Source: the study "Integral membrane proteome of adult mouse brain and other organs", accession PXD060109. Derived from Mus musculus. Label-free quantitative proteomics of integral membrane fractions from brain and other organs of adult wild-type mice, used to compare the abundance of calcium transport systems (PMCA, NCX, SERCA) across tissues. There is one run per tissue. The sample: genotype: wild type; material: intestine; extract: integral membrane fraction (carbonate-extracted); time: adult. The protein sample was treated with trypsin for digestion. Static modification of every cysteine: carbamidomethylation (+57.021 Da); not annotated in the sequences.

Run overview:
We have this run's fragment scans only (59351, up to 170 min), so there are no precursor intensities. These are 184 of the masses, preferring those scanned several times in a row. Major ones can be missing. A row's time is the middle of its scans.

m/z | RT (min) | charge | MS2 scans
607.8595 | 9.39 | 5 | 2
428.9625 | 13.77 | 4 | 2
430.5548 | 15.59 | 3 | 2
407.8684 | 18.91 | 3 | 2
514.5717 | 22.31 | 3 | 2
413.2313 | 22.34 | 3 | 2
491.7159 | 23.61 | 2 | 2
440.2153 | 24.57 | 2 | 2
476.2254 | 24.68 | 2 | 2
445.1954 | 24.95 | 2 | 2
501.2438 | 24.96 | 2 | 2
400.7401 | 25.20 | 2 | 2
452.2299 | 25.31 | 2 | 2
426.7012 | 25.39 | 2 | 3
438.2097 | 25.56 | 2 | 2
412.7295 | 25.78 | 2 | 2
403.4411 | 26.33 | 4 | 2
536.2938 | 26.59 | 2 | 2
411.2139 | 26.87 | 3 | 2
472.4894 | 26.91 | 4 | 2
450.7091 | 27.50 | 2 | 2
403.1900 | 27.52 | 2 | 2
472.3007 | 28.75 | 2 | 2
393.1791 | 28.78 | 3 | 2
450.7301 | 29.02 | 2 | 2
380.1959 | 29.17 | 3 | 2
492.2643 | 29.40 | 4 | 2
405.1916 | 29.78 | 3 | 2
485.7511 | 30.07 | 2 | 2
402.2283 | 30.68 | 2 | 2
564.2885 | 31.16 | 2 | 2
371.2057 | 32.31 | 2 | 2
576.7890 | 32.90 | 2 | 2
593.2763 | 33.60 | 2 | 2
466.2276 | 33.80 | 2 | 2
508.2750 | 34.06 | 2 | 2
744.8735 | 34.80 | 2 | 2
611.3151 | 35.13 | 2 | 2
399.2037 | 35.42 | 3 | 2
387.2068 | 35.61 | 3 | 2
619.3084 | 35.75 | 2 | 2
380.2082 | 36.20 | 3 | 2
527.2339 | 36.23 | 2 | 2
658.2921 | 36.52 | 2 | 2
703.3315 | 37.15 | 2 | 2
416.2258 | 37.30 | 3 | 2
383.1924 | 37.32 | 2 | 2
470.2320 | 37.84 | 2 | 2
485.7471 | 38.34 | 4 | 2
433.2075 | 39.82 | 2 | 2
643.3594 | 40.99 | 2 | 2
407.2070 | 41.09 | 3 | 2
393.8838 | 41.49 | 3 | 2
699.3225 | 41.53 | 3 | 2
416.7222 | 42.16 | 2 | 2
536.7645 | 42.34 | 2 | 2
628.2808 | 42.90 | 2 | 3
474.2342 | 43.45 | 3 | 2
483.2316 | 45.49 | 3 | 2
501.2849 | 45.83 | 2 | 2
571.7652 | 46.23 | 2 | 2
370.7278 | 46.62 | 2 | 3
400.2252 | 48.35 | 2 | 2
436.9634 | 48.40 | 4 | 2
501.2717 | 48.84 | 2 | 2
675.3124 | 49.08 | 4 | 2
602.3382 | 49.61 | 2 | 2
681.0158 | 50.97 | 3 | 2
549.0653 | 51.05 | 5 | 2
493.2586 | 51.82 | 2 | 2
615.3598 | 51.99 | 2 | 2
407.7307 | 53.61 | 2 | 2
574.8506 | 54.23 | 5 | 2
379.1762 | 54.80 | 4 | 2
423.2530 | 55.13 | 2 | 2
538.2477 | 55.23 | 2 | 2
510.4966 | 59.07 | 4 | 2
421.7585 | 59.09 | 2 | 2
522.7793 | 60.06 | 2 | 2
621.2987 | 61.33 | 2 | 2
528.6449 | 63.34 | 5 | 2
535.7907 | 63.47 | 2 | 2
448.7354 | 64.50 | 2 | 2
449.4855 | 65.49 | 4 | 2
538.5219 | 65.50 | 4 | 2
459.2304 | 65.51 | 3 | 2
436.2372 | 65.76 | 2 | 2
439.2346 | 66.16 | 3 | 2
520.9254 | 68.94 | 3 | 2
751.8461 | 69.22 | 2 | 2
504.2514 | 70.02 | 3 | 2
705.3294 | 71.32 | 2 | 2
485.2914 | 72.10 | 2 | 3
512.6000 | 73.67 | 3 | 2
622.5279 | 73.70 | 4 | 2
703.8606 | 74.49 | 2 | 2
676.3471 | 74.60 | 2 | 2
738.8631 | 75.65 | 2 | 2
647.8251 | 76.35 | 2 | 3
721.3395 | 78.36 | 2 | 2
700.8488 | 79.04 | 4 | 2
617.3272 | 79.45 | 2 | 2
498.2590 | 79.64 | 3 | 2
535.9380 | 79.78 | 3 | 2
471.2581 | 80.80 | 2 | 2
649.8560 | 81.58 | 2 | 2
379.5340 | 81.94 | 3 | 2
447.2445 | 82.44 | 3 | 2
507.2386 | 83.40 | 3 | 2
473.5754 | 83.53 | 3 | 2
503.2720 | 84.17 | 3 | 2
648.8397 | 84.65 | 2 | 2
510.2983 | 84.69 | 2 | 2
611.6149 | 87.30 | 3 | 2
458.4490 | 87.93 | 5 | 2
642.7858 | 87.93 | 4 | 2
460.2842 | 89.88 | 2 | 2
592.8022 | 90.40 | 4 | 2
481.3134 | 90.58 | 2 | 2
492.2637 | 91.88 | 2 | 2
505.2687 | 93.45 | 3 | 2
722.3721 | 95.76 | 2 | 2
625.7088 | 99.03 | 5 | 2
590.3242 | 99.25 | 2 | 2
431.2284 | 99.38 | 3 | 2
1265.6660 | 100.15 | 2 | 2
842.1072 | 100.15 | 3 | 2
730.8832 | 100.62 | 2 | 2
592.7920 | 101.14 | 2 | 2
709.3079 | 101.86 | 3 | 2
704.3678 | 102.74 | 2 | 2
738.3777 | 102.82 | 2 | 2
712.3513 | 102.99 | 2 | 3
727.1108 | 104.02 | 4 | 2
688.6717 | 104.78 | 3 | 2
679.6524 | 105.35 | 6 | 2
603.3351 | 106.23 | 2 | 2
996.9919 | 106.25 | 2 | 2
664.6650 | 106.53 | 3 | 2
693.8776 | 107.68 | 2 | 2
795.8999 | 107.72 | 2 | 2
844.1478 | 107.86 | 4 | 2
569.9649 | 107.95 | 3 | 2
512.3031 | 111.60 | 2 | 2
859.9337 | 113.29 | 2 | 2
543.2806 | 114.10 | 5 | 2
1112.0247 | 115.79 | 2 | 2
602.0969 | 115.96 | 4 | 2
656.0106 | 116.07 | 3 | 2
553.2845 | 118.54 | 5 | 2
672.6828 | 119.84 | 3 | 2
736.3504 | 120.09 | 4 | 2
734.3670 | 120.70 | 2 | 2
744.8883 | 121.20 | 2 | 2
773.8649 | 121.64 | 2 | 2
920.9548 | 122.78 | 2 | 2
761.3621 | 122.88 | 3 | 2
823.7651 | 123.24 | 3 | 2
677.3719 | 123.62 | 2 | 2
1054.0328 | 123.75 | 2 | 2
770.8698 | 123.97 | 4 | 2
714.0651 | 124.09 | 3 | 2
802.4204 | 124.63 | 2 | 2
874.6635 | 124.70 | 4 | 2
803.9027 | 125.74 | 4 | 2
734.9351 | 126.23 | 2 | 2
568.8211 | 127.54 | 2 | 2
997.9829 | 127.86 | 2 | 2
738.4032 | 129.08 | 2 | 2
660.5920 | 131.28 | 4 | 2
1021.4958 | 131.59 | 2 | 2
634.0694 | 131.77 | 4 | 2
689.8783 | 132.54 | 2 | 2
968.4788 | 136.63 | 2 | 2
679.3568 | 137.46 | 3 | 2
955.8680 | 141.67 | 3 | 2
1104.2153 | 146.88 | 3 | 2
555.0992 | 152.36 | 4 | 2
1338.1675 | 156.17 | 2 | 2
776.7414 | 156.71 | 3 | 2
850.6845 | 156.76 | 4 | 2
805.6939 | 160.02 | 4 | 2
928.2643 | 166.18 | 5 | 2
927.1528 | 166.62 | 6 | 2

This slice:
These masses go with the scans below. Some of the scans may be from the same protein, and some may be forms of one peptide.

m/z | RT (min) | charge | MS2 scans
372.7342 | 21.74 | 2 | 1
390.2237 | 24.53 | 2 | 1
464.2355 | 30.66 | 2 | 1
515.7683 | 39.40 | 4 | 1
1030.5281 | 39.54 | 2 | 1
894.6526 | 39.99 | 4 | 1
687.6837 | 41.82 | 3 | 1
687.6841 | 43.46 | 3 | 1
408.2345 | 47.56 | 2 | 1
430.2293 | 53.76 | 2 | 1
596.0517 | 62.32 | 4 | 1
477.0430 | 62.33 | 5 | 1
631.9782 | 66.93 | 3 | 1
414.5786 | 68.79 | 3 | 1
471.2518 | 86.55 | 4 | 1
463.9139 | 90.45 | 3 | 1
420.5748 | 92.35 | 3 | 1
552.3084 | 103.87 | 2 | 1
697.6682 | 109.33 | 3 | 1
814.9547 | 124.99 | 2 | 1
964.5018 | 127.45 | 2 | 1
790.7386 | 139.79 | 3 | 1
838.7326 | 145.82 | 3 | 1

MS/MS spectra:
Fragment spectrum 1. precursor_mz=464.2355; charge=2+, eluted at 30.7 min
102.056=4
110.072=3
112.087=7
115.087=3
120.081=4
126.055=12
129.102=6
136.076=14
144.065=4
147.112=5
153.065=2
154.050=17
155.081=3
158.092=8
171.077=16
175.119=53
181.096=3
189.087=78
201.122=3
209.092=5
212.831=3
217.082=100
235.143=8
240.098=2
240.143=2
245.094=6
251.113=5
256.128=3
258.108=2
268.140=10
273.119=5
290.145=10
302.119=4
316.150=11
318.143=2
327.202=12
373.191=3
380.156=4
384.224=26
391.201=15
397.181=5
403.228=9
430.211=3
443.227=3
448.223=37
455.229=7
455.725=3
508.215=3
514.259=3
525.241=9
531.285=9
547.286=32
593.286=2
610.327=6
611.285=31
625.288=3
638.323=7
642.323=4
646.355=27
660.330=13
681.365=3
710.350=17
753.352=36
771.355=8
Assignments: y1 +R (175.119), y2 +D (290.145), y3 +L (403.228), y4 +Q (531.285), y5 +E (660.330), b2 +(-17.03)-QR (268.140), b3 +E (397.181), b4 +Q (525.241), b5 +L (638.323), b6 +D (753.352), y1-NH3 (158.092), y2-NH3 (273.119), y4-NH3 (514.259), y5-H2O (642.323), b2-NH3 (251.113), b3-NH3 (380.156), b4-NH3 (508.215), a2 (240.143), a5 (610.327), parent-H2O^2 (455.229), parent-NH3^2 (455.725), imm E (102.056), imm R-NH3 (112.087)
Peptide call: (-17.03)-QREQLDR, probability 99%
Probably co-isolated: SEVYGPM(+15.99)K, 2+, precursor 463.72. Ions: y1 (147.112), b2 (217.082), b3 (316.150), y3 (391.201), y4 (448.223), y5 (611.285), y6 (710.350)

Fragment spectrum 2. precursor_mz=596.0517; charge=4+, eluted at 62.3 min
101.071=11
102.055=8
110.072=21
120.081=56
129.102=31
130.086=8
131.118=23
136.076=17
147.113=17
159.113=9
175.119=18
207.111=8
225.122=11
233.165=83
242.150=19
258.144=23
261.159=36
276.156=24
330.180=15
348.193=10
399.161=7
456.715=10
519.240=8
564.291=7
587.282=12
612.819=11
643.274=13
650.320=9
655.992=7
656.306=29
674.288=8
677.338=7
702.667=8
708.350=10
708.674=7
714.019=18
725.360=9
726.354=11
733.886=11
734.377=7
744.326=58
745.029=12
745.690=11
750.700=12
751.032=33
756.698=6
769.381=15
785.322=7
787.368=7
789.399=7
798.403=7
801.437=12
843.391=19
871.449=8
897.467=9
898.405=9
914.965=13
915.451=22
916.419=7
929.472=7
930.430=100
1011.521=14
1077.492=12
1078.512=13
Assignments: y1 +K (147.113), y2 +E (276.156), y4 +QD (519.240), y5 +H (656.306), y6 +L (769.381), y7 +K (897.467), y8 +N (1011.521), y10^2 +NV (612.819), y11^2 +E (677.338), y12^2 +L (733.886), y14^2 +FQ (871.449), y15^2 +S (914.965), y16^3 +H (655.992), y18^3 +SS (714.019), y19^3 +Q (756.698), b2 +IQ (242.150), b7 (787.368), b19^3 (745.690), y1-H2O (129.102), y1-NH3 (130.086), y2-H2O (258.144), y12-NH3^2 (725.360), y13-NH3^2 (789.399), b2-NH3 (225.122), b8-NH3 (898.405), b14-NH3^2 (798.403), internal-SSHS (399.161), imm Q (101.071), imm E (102.055), imm H (110.072), imm F (120.081)
Peptide call: IQSSHSFQLENVNKLHQDEK, probability 99%

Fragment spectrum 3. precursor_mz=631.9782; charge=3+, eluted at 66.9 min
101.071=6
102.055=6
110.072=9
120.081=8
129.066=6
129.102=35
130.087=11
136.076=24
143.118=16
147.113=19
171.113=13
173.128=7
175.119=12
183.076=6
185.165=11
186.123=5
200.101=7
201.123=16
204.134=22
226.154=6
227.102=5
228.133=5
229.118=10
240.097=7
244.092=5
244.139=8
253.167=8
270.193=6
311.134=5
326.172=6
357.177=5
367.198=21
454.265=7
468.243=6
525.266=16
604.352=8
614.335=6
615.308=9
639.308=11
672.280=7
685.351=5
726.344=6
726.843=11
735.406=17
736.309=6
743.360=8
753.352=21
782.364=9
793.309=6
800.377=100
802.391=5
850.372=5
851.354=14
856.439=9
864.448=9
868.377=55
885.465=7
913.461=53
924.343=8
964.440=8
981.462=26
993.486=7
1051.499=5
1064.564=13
Assignments: y1 +K (147.113), y2 +G (204.134), y3 +Y (367.198), y4 +T (468.243), y5 +G (525.266), y6 +N (639.308), y7 +N (753.352), y8 +D (868.377), y9 +L (981.462), b2 +KP (226.154), b4 +EV (454.265), b7 +SGS (685.351), b8 +D (800.377), b9 +I (913.461), y1-H2O (129.102), y1-NH3 (130.087), y2-H2O (186.123), y8-H2O (850.372), y8-NH3 (851.354), y9-NH3 (964.440), b8-H2O (782.364), a9 (885.465), internal-EV-CO (201.123), internal-PE (227.102), internal-EV (229.118), internal-PEV (326.172), imm E (102.055), imm Y (136.076)
Peptide call: KPEVSGSDILDNNGTYGK, probability 99%

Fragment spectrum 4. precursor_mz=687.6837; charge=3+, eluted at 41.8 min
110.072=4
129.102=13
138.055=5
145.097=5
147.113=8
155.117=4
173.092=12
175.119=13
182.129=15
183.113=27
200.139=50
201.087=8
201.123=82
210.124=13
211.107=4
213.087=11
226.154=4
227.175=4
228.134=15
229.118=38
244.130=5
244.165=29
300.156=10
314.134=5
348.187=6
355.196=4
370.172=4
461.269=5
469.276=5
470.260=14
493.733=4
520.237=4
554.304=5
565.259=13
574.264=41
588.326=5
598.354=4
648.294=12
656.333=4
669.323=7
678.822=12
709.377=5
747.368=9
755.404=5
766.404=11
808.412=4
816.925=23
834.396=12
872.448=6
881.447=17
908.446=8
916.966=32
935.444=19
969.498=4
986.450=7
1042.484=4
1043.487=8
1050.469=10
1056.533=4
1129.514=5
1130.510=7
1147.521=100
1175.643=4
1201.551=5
Assignments: y1 +K (147.113), y2 +P (244.165), y4 +PQ(+0.98) (470.260), y5 +K (598.354), y10 (1175.643), y10^2 (588.326), y12^2 +NQ (709.377), y13^2 +N (766.404), y14^2 +T (816.925), y15^2 +E (881.447), y16^2 +A (916.966), b2 +DL (229.118), b3 +A (300.156), y1-H2O (129.102), y2-H2O (226.154), y3-H2O (355.196), y14-NH3^2 (808.412), y15-H2O^2 (872.448), y16-NH3^2 (908.446), b2-H2O (211.107), a2 (201.123), imm H (110.072)
Peptide call: DLAETNNQHQQALKPQ(+0.98)PK, probability 95%

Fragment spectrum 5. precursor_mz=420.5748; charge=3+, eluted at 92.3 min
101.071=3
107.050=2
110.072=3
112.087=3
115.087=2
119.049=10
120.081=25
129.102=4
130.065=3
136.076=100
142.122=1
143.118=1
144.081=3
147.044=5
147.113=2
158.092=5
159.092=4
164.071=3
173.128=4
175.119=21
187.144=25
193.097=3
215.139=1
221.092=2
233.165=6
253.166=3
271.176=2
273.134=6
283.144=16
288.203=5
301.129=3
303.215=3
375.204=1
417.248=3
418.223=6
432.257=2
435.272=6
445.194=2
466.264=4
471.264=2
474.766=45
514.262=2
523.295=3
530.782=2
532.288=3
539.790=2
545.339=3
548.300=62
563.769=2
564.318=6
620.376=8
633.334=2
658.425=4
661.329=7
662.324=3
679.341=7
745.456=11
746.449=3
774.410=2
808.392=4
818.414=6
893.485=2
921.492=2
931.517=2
Assignments: y1 +R (175.119), y2 +K (303.215), y3 +E (432.257), y4 +L (545.339), y5 +L (658.425), y6 +S (745.456), y8^2 +NW (523.295), b2 +TI (215.139), y1-NH3 (158.092), a2 (187.144), imm R-NH3 (112.087), imm W (159.092)
Peptide call: TINWSLLEKR, probability 99%

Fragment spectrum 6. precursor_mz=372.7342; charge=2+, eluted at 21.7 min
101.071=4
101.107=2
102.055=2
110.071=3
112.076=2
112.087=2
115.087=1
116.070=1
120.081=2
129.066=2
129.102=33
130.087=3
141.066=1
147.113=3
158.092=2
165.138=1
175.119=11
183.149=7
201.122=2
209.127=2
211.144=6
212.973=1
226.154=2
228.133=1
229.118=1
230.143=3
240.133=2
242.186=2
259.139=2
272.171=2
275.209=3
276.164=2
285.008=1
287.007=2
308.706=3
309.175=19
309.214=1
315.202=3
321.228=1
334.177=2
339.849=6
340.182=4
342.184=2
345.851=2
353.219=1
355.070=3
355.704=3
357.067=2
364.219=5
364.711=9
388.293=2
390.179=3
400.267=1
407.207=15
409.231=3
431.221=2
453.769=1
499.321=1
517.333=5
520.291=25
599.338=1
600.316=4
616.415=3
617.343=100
Assignments: y1 +K (147.113), y2 +K (275.209), y3 +L (388.293), y4 +E (517.333), y5 +V (616.415), y5^2 (308.706), b2 +GA (129.066), b3 +V (228.133), y1-H2O (129.102), y1-NH3 (130.087), y4-H2O (499.321), a2 (101.071), parent-NH3^2 (364.219), imm K (101.107), imm E (102.055)
Peptide call: GAVELKK, probability 90%

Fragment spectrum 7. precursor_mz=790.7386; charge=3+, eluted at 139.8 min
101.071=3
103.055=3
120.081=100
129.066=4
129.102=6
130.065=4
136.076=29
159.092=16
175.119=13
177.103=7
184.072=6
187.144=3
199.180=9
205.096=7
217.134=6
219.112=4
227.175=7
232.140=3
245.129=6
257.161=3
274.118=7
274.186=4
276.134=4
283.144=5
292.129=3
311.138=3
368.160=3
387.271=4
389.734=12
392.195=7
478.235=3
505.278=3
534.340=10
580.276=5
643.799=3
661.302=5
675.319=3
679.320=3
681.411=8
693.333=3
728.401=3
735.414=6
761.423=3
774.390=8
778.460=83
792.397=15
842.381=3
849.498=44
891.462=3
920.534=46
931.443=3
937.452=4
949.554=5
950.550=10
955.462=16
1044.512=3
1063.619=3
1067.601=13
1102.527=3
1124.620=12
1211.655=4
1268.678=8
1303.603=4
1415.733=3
Assignments: y1 +R (175.119), y2 +V (274.186), y3 +I (387.271), y4 +F (534.340), y5 +F (681.411), y6 +P (778.460), y6^2 (389.734), y7 +A (849.498), y8 +A (920.534), y9 +F (1067.601), y10 +G (1124.620), y11 +S (1211.655), y12 +G (1268.678), y13 +F (1415.733), b2 +LL (227.175), b6 (693.333), b7 +V (792.397), b8 +Y (955.462), b9 +F (1102.527), b12 +GSG (1303.603), y2-NH3 (257.161), b6-H2O (675.319), b7-CH4SO (728.401), b7-H2O (774.390), b8-CH4SO (891.462), b8-H2O (937.452), a2 (199.180), internal-FG-CO (177.103), internal-FG (205.096), internal-PF-CO (217.134), internal-FA (219.112), internal-PF (245.129), internal-FGS-H2O (274.118), internal-GFA (276.134), internal-YF-CO (283.144), internal-FGS (292.129), internal-YF (311.138), internal-YFG (368.160), internal-PFF (392.195), internal-PFFI (505.278), imm F (120.081), imm Y (136.076)
Peptide call: LLAM(+15.99)M(+15.99)TVYFGSGFAAPFFIVR, probability 99%

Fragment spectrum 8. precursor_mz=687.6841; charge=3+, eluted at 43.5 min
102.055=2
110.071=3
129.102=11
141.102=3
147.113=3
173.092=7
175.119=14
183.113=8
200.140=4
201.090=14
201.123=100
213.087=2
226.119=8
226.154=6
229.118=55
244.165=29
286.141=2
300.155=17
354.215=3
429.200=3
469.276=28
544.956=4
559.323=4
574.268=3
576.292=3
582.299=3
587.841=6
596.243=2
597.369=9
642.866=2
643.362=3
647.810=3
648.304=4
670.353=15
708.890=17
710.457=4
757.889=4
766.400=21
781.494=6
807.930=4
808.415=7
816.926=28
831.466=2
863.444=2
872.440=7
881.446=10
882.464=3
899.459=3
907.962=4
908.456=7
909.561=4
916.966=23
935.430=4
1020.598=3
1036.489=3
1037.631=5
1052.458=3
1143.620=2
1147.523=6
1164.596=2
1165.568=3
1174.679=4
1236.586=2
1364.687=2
Same precursor as scan 4, but 2 min later. A modification may sit on another residue here, which would move the fragments between the two sites. Shared peaks include scan 4's b2, b3, y1, y2, y13^2, y14^2, y15^2 and y16^2.
Assignments: y1 +K (147.113), y2 +P (244.165), y4 +PQ (469.276), y5 +K (597.369), y6 +L (710.457), y7 +A (781.494), y8 +Q (909.561), y10 +HQ (1174.679), y10^2 (587.841), y12^2 +NQ (708.890), y13^2 +N(+0.98) (766.400), y14^2 +T (816.926), y15^2 +E (881.446), y16^2 +A (916.966), b2 +DL (229.118), b3 +A (300.155), b4 +E (429.200), y1-H2O (129.102), y2-H2O (226.154), y3-H2O (354.215), y13-NH3^2 (757.889), y14-H2O^2 (807.930), y14-NH3^2 (808.415), y15-H2O^2 (872.440), y16-H2O^2 (907.962), y16-NH3^2 (908.456), a2 (201.123), internal-PQ (226.119), imm E (102.055), imm H (110.071)
Peptide call: DLAETN(+0.98)NQHQQALKPQPK, probability 90% or DLAETNN(+0.98)QHQQALKPQPK, probability 5%

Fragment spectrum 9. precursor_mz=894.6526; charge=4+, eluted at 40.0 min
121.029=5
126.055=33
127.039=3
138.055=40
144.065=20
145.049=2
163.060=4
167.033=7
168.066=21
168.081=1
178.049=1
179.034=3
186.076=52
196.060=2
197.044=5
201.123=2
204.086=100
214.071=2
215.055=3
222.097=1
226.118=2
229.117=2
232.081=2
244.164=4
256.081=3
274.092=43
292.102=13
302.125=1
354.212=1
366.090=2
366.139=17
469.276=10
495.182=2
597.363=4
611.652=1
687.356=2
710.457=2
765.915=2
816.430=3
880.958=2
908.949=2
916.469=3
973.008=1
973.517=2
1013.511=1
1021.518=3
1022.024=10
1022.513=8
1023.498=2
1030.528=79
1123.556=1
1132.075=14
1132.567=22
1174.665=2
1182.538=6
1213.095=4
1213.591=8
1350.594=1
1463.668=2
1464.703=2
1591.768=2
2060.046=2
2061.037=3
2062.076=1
Assignments: y2 +PK (244.164), y4 +PQ (469.276), y5 +K (597.363), y6 +L (710.457), y10 (1174.665), y13^2 +NNQ (765.915), y14^2 +T (816.430), y15^2 +E (880.958), y16^2 +A (916.469), y17^2 +L (973.008), b2 +DL (229.117), b12 (1350.594), b13 +L (1463.668), b14 +K (1591.768), b16^2 +PQ (908.949), y3-H2O (354.212), a2 (201.123), oxonium HexNAc fragment (138.055), oxonium HexNAc fragment (144.065), oxonium HexNAc-2H2O (168.066), oxonium HexNAc-H2O (186.076), oxonium HexNAc (204.086), oxonium NeuAc-H2O (274.092), oxonium NeuAc (292.102), oxonium HexHexNAc (366.139), Y0^3 (687.356), Y0^2 (1030.528), Y1^2 (1132.075), Y0 (2060.046), internal-PQ (226.118), y17^2 13C (973.517), Y1^2 13C (1132.567), Y0 13C (2061.037)
Peptide call: DLAET(+1515.53)NNQHQQALKPQPK, probability 90%

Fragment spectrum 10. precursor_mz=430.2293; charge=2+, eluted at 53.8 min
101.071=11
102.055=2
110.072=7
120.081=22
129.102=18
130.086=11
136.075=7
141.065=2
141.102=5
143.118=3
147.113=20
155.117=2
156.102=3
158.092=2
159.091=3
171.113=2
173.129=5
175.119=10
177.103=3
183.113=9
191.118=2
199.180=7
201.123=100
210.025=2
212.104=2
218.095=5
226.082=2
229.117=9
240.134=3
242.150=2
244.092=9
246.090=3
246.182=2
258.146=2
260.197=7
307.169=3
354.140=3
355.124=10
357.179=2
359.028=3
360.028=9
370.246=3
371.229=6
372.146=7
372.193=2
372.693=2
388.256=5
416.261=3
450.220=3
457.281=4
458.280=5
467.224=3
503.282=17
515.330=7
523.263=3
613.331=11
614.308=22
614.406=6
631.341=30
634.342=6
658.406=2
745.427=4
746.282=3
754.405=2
Assignments: y1 +K (147.113), y2 +L (260.197), y3 +Q (388.256), y4 +D (503.282), y5 +Q (631.341), b2 +DL (229.117), b3 +Q (357.179), y1-H2O (129.102), y1-NH3 (130.086), y3-H2O (370.246), y3-NH3 (371.229), y5-H2O (613.331), y5-NH3 (614.308), y5-H2O^2 (307.169), a2 (201.123), internal-LQ (242.150), internal-QD (244.092), imm Q (101.071)
Peptide call: DLQDQLK, probability 99%

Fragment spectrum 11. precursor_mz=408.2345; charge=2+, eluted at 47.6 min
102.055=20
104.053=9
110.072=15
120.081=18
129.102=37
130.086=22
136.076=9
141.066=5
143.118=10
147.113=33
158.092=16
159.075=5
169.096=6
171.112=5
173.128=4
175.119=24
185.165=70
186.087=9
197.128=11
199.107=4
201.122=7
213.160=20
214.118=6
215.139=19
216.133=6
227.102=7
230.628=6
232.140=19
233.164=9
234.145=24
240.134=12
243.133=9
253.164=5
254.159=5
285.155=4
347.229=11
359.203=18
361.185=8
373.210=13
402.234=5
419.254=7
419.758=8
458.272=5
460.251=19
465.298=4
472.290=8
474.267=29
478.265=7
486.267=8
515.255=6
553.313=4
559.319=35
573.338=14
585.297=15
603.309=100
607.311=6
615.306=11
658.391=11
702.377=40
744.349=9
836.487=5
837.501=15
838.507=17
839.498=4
Assignments: y1 +R (175.119), y2 +G (232.140), y3 +E (361.185), y4 +L (474.267), y5 +E (603.309), y6 +V (702.377), b2 +IV (213.160), y1-NH3 (158.092), y5-H2O (585.297), a2 (185.165), imm E (102.055)
Peptide call: IVELEGR, probability 99%
Probably co-isolated: LRDTEEMLSK, 3+, precursor 407.88. Ions: y1 (147.113), y2 (234.145), y3 (347.229), b4 (486.267), y5 (607.311), b5 (615.306), b6 (744.349)

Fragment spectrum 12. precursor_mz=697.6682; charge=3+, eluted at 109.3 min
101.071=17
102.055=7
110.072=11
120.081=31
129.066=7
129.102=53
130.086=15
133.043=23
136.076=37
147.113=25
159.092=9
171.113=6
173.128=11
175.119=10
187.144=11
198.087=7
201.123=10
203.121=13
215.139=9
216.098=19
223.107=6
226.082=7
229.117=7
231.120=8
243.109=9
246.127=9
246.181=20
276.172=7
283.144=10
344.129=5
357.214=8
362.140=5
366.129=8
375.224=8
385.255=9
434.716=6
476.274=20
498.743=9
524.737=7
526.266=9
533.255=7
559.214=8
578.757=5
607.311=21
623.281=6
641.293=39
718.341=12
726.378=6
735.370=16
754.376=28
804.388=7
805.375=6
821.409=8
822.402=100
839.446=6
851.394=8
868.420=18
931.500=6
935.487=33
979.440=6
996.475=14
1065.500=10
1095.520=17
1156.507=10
Assignments: y1 +K (147.113), y2 +V (246.181), y3 +E (375.224), y4 +T (476.274), y5 +M (607.311), y6 +Q (735.370), y7 +S (822.402), y8 +I (935.487), y9 +C (1095.520), b2 +KF (276.172), b4 +SY (526.266), b5 +D (641.293), b6 +L (754.376), b7 +N (868.420), b7^2 (434.716), b8 +Q (996.475), b8^2 (498.743), b9 +C (1156.507), b9^2 (578.757), y1-H2O (129.102), y1-NH3 (130.086), y3-H2O (357.214), y6-NH3 (718.341), y7-H2O (804.388), y7-NH3 (805.375), b5-H2O (623.281), b7-NH3 (851.394), a6 (726.378), internal-IS-CO (173.128), internal-SQ-H2O (198.087), internal-IS (201.123), internal-SQ (216.098), internal-DL (229.117), internal-NQ (243.109), internal-MTE-H2O (344.129), internal-MTE (362.140), internal-SYD (366.129), imm Q (101.071), imm E (102.055), imm F (120.081), imm C(cam) (133.043), imm Y (136.076)
Peptide call: KFSYDLNQCISQMTEVK, probability 99%

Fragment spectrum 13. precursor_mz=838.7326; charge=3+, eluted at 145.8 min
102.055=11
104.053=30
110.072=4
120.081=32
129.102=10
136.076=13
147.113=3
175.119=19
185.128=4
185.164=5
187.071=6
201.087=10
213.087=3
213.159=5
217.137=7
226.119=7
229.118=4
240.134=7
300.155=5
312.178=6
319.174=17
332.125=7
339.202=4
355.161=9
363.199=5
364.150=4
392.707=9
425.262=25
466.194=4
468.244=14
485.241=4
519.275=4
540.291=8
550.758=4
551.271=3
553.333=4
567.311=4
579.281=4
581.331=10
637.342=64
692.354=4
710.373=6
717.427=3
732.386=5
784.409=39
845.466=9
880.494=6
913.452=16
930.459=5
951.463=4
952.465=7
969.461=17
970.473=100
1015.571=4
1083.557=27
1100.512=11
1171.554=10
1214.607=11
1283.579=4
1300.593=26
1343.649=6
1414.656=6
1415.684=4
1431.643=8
Assignments: y1 +R (175.119), y2 +H (312.178), y3 +L (425.262), y4 +D (540.291), y5 +P (637.342), y5^2 (319.174), y6 +F (784.409), y6^2 (392.707), y7 +E (913.452), y8 +G (970.473), y9 +I (1083.557), y10 +M (1214.607), y11 +E (1343.649), b2 +(-17.03)-QK (240.134), b3 +D (355.161), b4 +L (468.244), b5 +L (581.331), b6 +E (710.373), b8 +QM (969.461), b8^2 (485.241), b9 +M (1100.512), b9^2 (550.758), b10 +A (1171.554), b11 +E (1300.593), b12 +M (1431.643), y8-H2O (952.465), b6-H2O (692.354), b8-H2O (951.463), b11-NH3 (1283.579), a5 (553.333), internal-GE (187.071), internal-AE (201.087), internal-PD (213.087), internal-DL (229.118), internal-IGE (300.155), internal-MAE (332.125), imm E (102.055), imm M (104.053), imm H (110.072), imm F (120.081)
Peptide call: (-17.03)-QKDLLEQMMAEMIGEFPDLHR, probability 99%

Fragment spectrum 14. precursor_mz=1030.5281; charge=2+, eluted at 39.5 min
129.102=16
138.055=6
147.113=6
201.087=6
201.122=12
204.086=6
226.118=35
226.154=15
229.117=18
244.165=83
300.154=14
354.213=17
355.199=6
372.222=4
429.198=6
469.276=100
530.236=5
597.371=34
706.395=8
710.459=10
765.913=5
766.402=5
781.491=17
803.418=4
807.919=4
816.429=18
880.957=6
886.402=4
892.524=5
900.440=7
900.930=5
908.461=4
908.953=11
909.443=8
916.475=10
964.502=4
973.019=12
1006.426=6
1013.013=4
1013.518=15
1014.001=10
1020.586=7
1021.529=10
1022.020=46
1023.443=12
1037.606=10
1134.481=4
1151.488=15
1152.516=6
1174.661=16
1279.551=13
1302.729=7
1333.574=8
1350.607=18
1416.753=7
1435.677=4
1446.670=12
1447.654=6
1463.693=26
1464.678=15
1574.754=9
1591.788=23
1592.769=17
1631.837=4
Against scan 4, the neutral mass is about 0.99 Da lighter. Shared peaks include scan 4's b2, b3, y1 and y2. Shifted by that mass, divided by the ion's charge: scan 4's y4 to 469.276, y5 to 597.371, y10 to 1174.661, y13^2 to 765.913, y14^2 to 816.429.
Assignments: y1 +K (147.113), y2 +P (244.165), y3 +Q (372.222), y4 +P (469.276), y5 +K (597.371), y6 +L (710.459), y7 +A (781.491), y9 +QQ (1037.606), y10 +H (1174.661), y11 +Q (1302.729), y12 +N (1416.753), y13^2 +N (765.913), y14 +T (1631.837), y14^2 (816.429), y15^2 +E (880.957), y16^2 +A (916.475), y17^2 +L (973.019), b2 +DL (229.117), b3 +A (300.154), b4 +E (429.198), b5 +T (530.236), b8 +NNQ (886.402), b9 +H (1023.443), b10 +Q (1151.488), b11 +Q (1279.551), b12 +A (1350.607), b13 +L (1463.693), b14 +K (1591.788), b16^2 +PQ (908.953), y1-H2O (129.102), y2-H2O (226.154), y3-H2O (354.213), y3-NH3 (355.199), y8-NH3 (892.524), y9-NH3 (1020.586), y14-NH3^2 (807.919), y17-NH3^2 (964.502), b9-NH3 (1006.426), b10-NH3 (1134.481), b12-NH3 (1333.574), b13-NH3 (1446.670), b14-NH3 (1574.754), b16-NH3^2 (900.440), a2 (201.122), parent-H2O^2 (1021.529), parent-NH3^2 (1022.020), internal-AE (201.087), internal-PQ (226.118)
Peptide call: DLAETNNQHQQALKPQPK, probability 99%

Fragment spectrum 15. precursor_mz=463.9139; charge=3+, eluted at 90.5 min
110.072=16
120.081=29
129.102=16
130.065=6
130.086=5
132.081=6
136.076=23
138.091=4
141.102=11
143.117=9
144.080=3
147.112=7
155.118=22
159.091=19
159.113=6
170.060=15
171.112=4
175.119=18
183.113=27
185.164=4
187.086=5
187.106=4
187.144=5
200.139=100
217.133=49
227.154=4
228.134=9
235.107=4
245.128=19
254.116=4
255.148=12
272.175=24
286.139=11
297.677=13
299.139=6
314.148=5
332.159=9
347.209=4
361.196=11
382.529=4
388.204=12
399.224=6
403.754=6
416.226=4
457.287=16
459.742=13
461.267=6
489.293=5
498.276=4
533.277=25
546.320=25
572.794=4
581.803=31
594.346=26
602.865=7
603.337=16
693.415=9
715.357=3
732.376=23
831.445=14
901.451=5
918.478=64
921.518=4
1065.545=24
Assignments: y1 +R (175.119), y2 +W (361.196), y3 +K (489.293), y4 +N (603.337), y5 +E (732.376), y6 +V (831.445), y6^2 (416.226), y7 +S (918.478), y7^2 (459.742), y8 +F (1065.545), y8^2 (533.277), y9^2 +P (581.803), y9^3 (388.204), b2 +NL (228.134), y5-NH3 (715.357), y9-H2O^2 (572.794), a2 (200.139), internal-SV-CO (159.113), internal-SV (187.106), internal-PF-CO (217.133), internal-FS (235.107), internal-PF (245.128), internal-PFS-H2O (314.148), internal-PFS (332.159), imm F (120.081), imm W (159.091)
Peptide call: NLPFSVENKWR, probability 99%

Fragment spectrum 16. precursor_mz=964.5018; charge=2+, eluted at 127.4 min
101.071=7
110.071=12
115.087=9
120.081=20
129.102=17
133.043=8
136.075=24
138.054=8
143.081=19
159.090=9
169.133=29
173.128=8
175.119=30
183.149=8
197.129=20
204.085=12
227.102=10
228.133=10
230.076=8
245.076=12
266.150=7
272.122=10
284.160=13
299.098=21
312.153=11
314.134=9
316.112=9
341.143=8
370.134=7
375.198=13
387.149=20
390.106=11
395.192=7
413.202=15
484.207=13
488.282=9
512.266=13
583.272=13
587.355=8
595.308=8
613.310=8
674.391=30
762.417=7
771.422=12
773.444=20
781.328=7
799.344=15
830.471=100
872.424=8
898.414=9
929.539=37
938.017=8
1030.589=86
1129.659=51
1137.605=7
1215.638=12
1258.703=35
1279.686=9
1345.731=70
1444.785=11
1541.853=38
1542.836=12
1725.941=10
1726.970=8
Assignments: y1 +R (175.119), y3 +AE (375.198), y4 +L (488.282), y5 +V (587.355), y6 +S (674.391), y7 +V (773.444), y8 +G (830.471), y9 +V (929.539), y10 +T (1030.589), y11 +V (1129.659), y12 +E (1258.703), y13 +S (1345.731), y14 +V (1444.785), y15 +P (1541.853), y15^2 (771.422), b2 +AA (143.081), b3 +E (272.122), b4 +D (387.149), b5 +P (484.207), b6 +V (583.272), b8 +SE (799.344), b9 +V (898.414), y15-H2O^2 (762.417), b8-H2O (781.328), a2 (115.087), internal-PV-CO (169.133), internal-PV (197.129), internal-ED (245.076), internal-PVS-H2O (266.150), internal-PVS (284.160), internal-DPV (312.153), internal-AED (316.112), internal-PVSE (413.202)
Peptide call: AAEDPVSEVTVGVSVLAER, probability 99%

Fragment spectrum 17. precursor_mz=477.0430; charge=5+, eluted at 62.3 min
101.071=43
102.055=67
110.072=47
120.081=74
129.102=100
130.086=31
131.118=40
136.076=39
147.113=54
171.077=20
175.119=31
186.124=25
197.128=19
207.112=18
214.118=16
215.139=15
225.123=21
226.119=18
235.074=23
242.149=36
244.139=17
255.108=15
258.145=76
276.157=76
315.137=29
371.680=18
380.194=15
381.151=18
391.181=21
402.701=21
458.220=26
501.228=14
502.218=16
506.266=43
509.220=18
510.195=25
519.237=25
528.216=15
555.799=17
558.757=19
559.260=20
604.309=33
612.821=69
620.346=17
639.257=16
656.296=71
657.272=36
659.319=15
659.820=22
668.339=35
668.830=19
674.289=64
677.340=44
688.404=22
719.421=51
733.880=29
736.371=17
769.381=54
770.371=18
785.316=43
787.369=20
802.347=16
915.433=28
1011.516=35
The same neutral mass as scan 2, at another charge and at about the same time. The peaks in common include scan 2's y2, y4, y5, y6, y8, y10^2, y11^2 and y12^2.
Assignments: y1 +K (147.113), y2 +E (276.157), y3 +D (391.181), y4 +Q (519.237), y5 +H (656.296), y6 +L (769.381), y8 +NK (1011.516), y8^2 (506.266), y9^2 +V (555.799), y10^2 +N (612.821), y11^2 +E (677.340), y12^2 +L (733.880), b2 +IQ (242.149), b7 (787.369), b8 +Q (915.433), b8^2 (458.220), y1-H2O (129.102), y1-NH3 (130.086), y2-H2O (258.145), y4-H2O (501.228), y4-NH3 (502.218), y10-NH3^2 (604.309), y11-H2O^2 (668.339), y11-NH3^2 (668.830), b2-NH3 (225.123), internal-NV-CO (186.124), internal-NV (214.118), internal-HQD (381.151), internal-HQDE (510.195), imm Q (101.071), imm E (102.055), imm H (110.072), imm F (120.081)
Peptide call: IQSSHSFQLENVNKLHQDEK, probability 99%

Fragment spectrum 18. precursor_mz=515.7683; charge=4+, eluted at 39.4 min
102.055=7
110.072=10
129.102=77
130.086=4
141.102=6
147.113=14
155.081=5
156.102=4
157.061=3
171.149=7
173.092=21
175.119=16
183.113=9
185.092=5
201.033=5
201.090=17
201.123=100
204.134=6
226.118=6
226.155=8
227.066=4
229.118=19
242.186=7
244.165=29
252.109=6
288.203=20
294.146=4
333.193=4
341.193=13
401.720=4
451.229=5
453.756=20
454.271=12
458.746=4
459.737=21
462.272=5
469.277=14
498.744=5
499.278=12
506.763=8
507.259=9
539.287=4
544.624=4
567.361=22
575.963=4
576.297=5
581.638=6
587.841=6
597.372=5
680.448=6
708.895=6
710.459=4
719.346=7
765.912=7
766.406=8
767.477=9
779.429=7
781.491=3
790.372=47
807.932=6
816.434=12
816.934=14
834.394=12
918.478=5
The same neutral mass as scan 14, at another charge and at about the same time. Recurring here: that scan's y1, y2, y4, y5, y6, y7, y13^2 and y14^2.
Assignments: y1 +K (147.113), y2 +P (244.165), y4 +PQ (469.277), y5 +K (597.372), y6 +L (710.459), y7 +A (781.491), y10^2 +HQQ (587.841), y12^2 +NQ (708.895), y13^2 +N (765.912), y14^2 +T (816.434), y14^3 (544.624), b2 +DL (229.118), y1-H2O (129.102), y1-NH3 (130.086), y2-H2O (226.155), a2 (201.123), imm E (102.055), imm H (110.072), y14^2 13C (816.934)
Peptide call: DLAETNNQHQQALKPQPK, probability 99%

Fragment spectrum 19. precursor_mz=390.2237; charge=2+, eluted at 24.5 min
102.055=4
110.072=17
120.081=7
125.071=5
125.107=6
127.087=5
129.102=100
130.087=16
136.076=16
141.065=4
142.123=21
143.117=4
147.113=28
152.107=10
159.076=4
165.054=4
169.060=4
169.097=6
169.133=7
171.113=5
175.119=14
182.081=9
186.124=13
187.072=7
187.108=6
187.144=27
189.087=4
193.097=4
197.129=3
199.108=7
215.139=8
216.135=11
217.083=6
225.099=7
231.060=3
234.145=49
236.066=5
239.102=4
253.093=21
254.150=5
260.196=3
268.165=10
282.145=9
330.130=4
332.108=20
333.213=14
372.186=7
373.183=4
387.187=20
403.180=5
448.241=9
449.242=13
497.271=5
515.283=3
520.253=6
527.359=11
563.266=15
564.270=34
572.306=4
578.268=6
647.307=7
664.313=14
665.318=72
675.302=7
Assignments: y1 +K (147.113), y2 +I (260.196), y5 +PAV (527.359), b2 +DH (253.093), b5 +PAV (520.253), y1-H2O (129.102), y1-NH3 (130.087), a2 (225.099), imm H (110.072)
Peptide call: DHPAVIK, probability 80% or none of these, probability 20%

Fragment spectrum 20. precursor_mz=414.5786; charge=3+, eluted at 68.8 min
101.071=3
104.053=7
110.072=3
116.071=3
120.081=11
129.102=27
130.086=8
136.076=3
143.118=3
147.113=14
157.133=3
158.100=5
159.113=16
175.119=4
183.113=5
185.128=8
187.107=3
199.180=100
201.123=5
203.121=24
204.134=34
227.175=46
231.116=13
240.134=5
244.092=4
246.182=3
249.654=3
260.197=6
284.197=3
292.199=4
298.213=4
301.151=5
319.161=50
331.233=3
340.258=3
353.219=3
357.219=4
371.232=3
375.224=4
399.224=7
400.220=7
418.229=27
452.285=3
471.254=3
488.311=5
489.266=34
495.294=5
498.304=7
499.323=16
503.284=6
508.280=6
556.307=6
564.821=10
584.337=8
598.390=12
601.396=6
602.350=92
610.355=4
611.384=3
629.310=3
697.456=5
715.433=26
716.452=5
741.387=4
Relative to scan 10, the neutral mass is about 382.27 Da heavier. The peaks in common include that scan's y1, y2 and y4. Shifted by that mass: that scan's b2 to 611.384 (b5 here).
Assignments: y1 +K (147.113), y2 +L (260.197), y4 +DQ (503.284), y8^2 (508.280), y9^2 +I (564.821), b2 +LI (227.175), b4 +RD (498.304), b4^2 (249.654), b5 +L (611.384), y1-H2O (129.102), y1-NH3 (130.086), y3-NH3 (371.232), y9-NH3^2 (556.307), a2 (199.180), imm Q (101.071)
Peptide call: LIRDLQDQLK, probability 99%
Probably co-isolated: MVVPAALK, 2+, precursor 414.75. Ions: b2 (231.116), y3 (331.233), y5 (499.323), y6 (598.390), y7 (697.456)

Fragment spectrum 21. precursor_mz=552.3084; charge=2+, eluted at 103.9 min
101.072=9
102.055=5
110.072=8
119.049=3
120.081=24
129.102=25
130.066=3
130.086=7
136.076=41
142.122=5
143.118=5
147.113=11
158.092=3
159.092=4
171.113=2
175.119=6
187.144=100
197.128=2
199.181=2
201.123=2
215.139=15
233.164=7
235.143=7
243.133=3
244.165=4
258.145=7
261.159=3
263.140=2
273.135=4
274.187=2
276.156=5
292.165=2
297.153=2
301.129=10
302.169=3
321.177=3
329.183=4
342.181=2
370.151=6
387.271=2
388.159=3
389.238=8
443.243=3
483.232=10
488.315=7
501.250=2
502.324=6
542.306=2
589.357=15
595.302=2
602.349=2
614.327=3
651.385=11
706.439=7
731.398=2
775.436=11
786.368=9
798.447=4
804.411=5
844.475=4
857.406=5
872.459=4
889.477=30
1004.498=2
Relative to scan 5, the neutral mass is about 156.10 Da lighter. Shared peaks include that scan's b2. Shifted by that mass: scan 5's y2 to 147.113 (y1 here), y3 to 276.156 (y2 here), y4 to 389.238 (y3 here), y5 to 502.324 (y4 here), y6 to 589.357 (y5 here).
Assignments: y1 +K (147.113), y2 +E (276.156), y3 +L (389.238), y4 +L (502.324), y5 +S (589.357), y6 +W (775.436), y7 +N (889.477), b2 +TI (215.139), b3 +N (329.183), y1-H2O (129.102), y1-NH3 (130.086), y2-H2O (258.145), y7-NH3 (872.459), b2-H2O (197.128), a2 (187.144), internal-SL (201.123), internal-LE (243.133), internal-NW-CO (273.135), internal-NW (301.129), internal-NWS-H2O (370.151), internal-NWS (388.159), internal-INWS (501.250), imm E (102.055), imm W (159.092)
Peptide call: TINWSLLEK, probability 99%

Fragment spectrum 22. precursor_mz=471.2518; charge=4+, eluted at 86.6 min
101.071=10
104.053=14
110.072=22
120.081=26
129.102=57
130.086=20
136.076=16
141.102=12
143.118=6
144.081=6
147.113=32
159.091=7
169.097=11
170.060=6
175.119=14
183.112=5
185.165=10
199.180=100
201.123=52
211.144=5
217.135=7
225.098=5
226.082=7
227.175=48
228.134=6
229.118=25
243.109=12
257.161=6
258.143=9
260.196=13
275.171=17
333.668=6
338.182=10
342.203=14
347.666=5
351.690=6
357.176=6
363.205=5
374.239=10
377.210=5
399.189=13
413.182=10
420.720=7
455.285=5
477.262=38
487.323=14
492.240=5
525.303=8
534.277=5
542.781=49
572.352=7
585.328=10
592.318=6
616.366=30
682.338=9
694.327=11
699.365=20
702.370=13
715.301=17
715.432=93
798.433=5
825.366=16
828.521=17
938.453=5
Assignments: y1 +K (147.113), y2 +I (260.196), y6^2 (363.205), y7^2 +D (420.720), y8^2 +L (477.262), y9^2 +M (542.781), y10^2 +V (592.318), b2 +DL (229.118), b5 +KLD (585.328), b6 +N (699.365), b7 +V (798.433), y1-H2O (129.102), y1-NH3 (130.086), b6-NH3 (682.338), a2 (201.123), imm M (104.053), imm H (110.072)
Peptide call: DLKLDNVMLDRDGHIK, probability 99%

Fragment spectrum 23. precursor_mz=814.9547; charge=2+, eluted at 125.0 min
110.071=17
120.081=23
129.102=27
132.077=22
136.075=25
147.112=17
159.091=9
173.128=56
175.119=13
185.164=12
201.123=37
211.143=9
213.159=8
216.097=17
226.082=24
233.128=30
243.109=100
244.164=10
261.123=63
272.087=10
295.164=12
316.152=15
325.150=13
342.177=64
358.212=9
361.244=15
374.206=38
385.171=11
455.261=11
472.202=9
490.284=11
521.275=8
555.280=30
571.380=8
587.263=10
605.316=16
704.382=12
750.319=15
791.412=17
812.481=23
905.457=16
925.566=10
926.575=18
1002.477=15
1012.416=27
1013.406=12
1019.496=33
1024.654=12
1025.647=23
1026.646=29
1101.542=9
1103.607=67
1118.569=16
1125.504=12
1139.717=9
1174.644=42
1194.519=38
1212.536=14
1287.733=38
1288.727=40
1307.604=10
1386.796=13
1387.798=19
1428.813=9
Assignments: y1 +R (175.119), y9 (1103.607), y10 +A (1174.644), y11 +I (1287.733), y12 +V (1386.796), b2 +NQ (243.109), b3 +V (342.177), b4 +I (455.261), b2-NH3 (226.082), b3-NH3 (325.150), imm F (120.081), y11 13C (1288.727), y12 13C (1387.798)
Peptide call: NQVIAPLTEELVFR, probability 90%
Probably co-isolated: SQYAHYFDLSLVNNSVDETLK, 3+, precursor 815.06. Ions: y1 (147.112), b2 (216.097), y3 (361.244), y4 (490.284), y5 (605.316), y6 (704.382), b6 (750.319), y7 (791.412), y8 (905.457), b8 (1012.416), y9 (1019.496), y10 (1118.569), b9 (1125.504), b10 (1212.536)

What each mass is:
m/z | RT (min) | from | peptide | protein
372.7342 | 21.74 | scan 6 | GAVELKK | Golm1
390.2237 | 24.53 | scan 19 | DHPAVIK (uncertain) | Rce1, if the peptide is right
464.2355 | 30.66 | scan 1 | (-17.03)-QREQLDR | Golm1
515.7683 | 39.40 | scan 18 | DLAETNNQHQQALKPQPK | Golm1
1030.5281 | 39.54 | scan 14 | DLAETNNQHQQALKPQPK | Golm1
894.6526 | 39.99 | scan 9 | DLAET(+1515.53)NNQHQQALKPQPK | Golm1
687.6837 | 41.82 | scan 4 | DLAETNNQHQQALKPQ(+0.98)PK | Golm1
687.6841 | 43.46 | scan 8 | DLAETN(+0.98)NQHQQALKPQPK (site uncertain) | Golm1
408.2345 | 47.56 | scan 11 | IVELEGR | Golm1
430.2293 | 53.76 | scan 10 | DLQDQLK | Golm1 (or a close relative)
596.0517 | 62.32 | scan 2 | IQSSHSFQLENVNKLHQDEK | Golm1
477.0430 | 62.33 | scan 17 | IQSSHSFQLENVNKLHQDEK | Golm1
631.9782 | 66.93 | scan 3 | KPEVSGSDILDNNGTYGK | Prkcd
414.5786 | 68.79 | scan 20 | LIRDLQDQLK | Golm1
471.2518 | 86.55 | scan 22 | DLKLDNVMLDRDGHIK | Prkcd
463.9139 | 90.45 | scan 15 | NLPFSVENKWR | Cox7c
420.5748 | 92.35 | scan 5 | TINWSLLEKR | Prkcd
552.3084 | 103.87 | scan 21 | TINWSLLEK | Prkcd
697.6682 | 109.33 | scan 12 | KFSYDLNQCISQMTEVK | Golm1
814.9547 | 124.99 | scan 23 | NQVIAPLTEELVFR | Rce1
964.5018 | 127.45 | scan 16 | AAEDPVSEVTVGVSVLAER | Prkcd
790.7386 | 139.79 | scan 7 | LLAM(+15.99)M(+15.99)TVYFGSGFAAPFFIVR | Cox7c
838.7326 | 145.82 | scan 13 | (-17.03)-QKDLLEQMMAEMIGEFPDLHR | Trabd

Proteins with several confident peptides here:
- Scans 1, 2, 4, 6, 8, 9, 10, 11, 12, 14, 17, 18 and 20: 8 peptides of Golgi membrane protein 1 (Golm1, Q91XA2). These scans cover residues 46-52, 61-67, 77-103, 116-125, 151-167 and 189-206 of its 393 residues. 1 of the peptides could also come from a close relative.
- Scans 3, 5, 16, 21 and 22: 5 peptides of Protein kinase C delta type (Prkcd, P28867). These scans cover residues 76-94, 317-334, 471-486 and 603-612 of its 674 residues.
- Scans 7 and 15: 2 peptides of Cytochrome c oxidase subunit 7C, mitochondrial (Cox7c, P17665). These scans cover residues 26-57 of its 63 residues.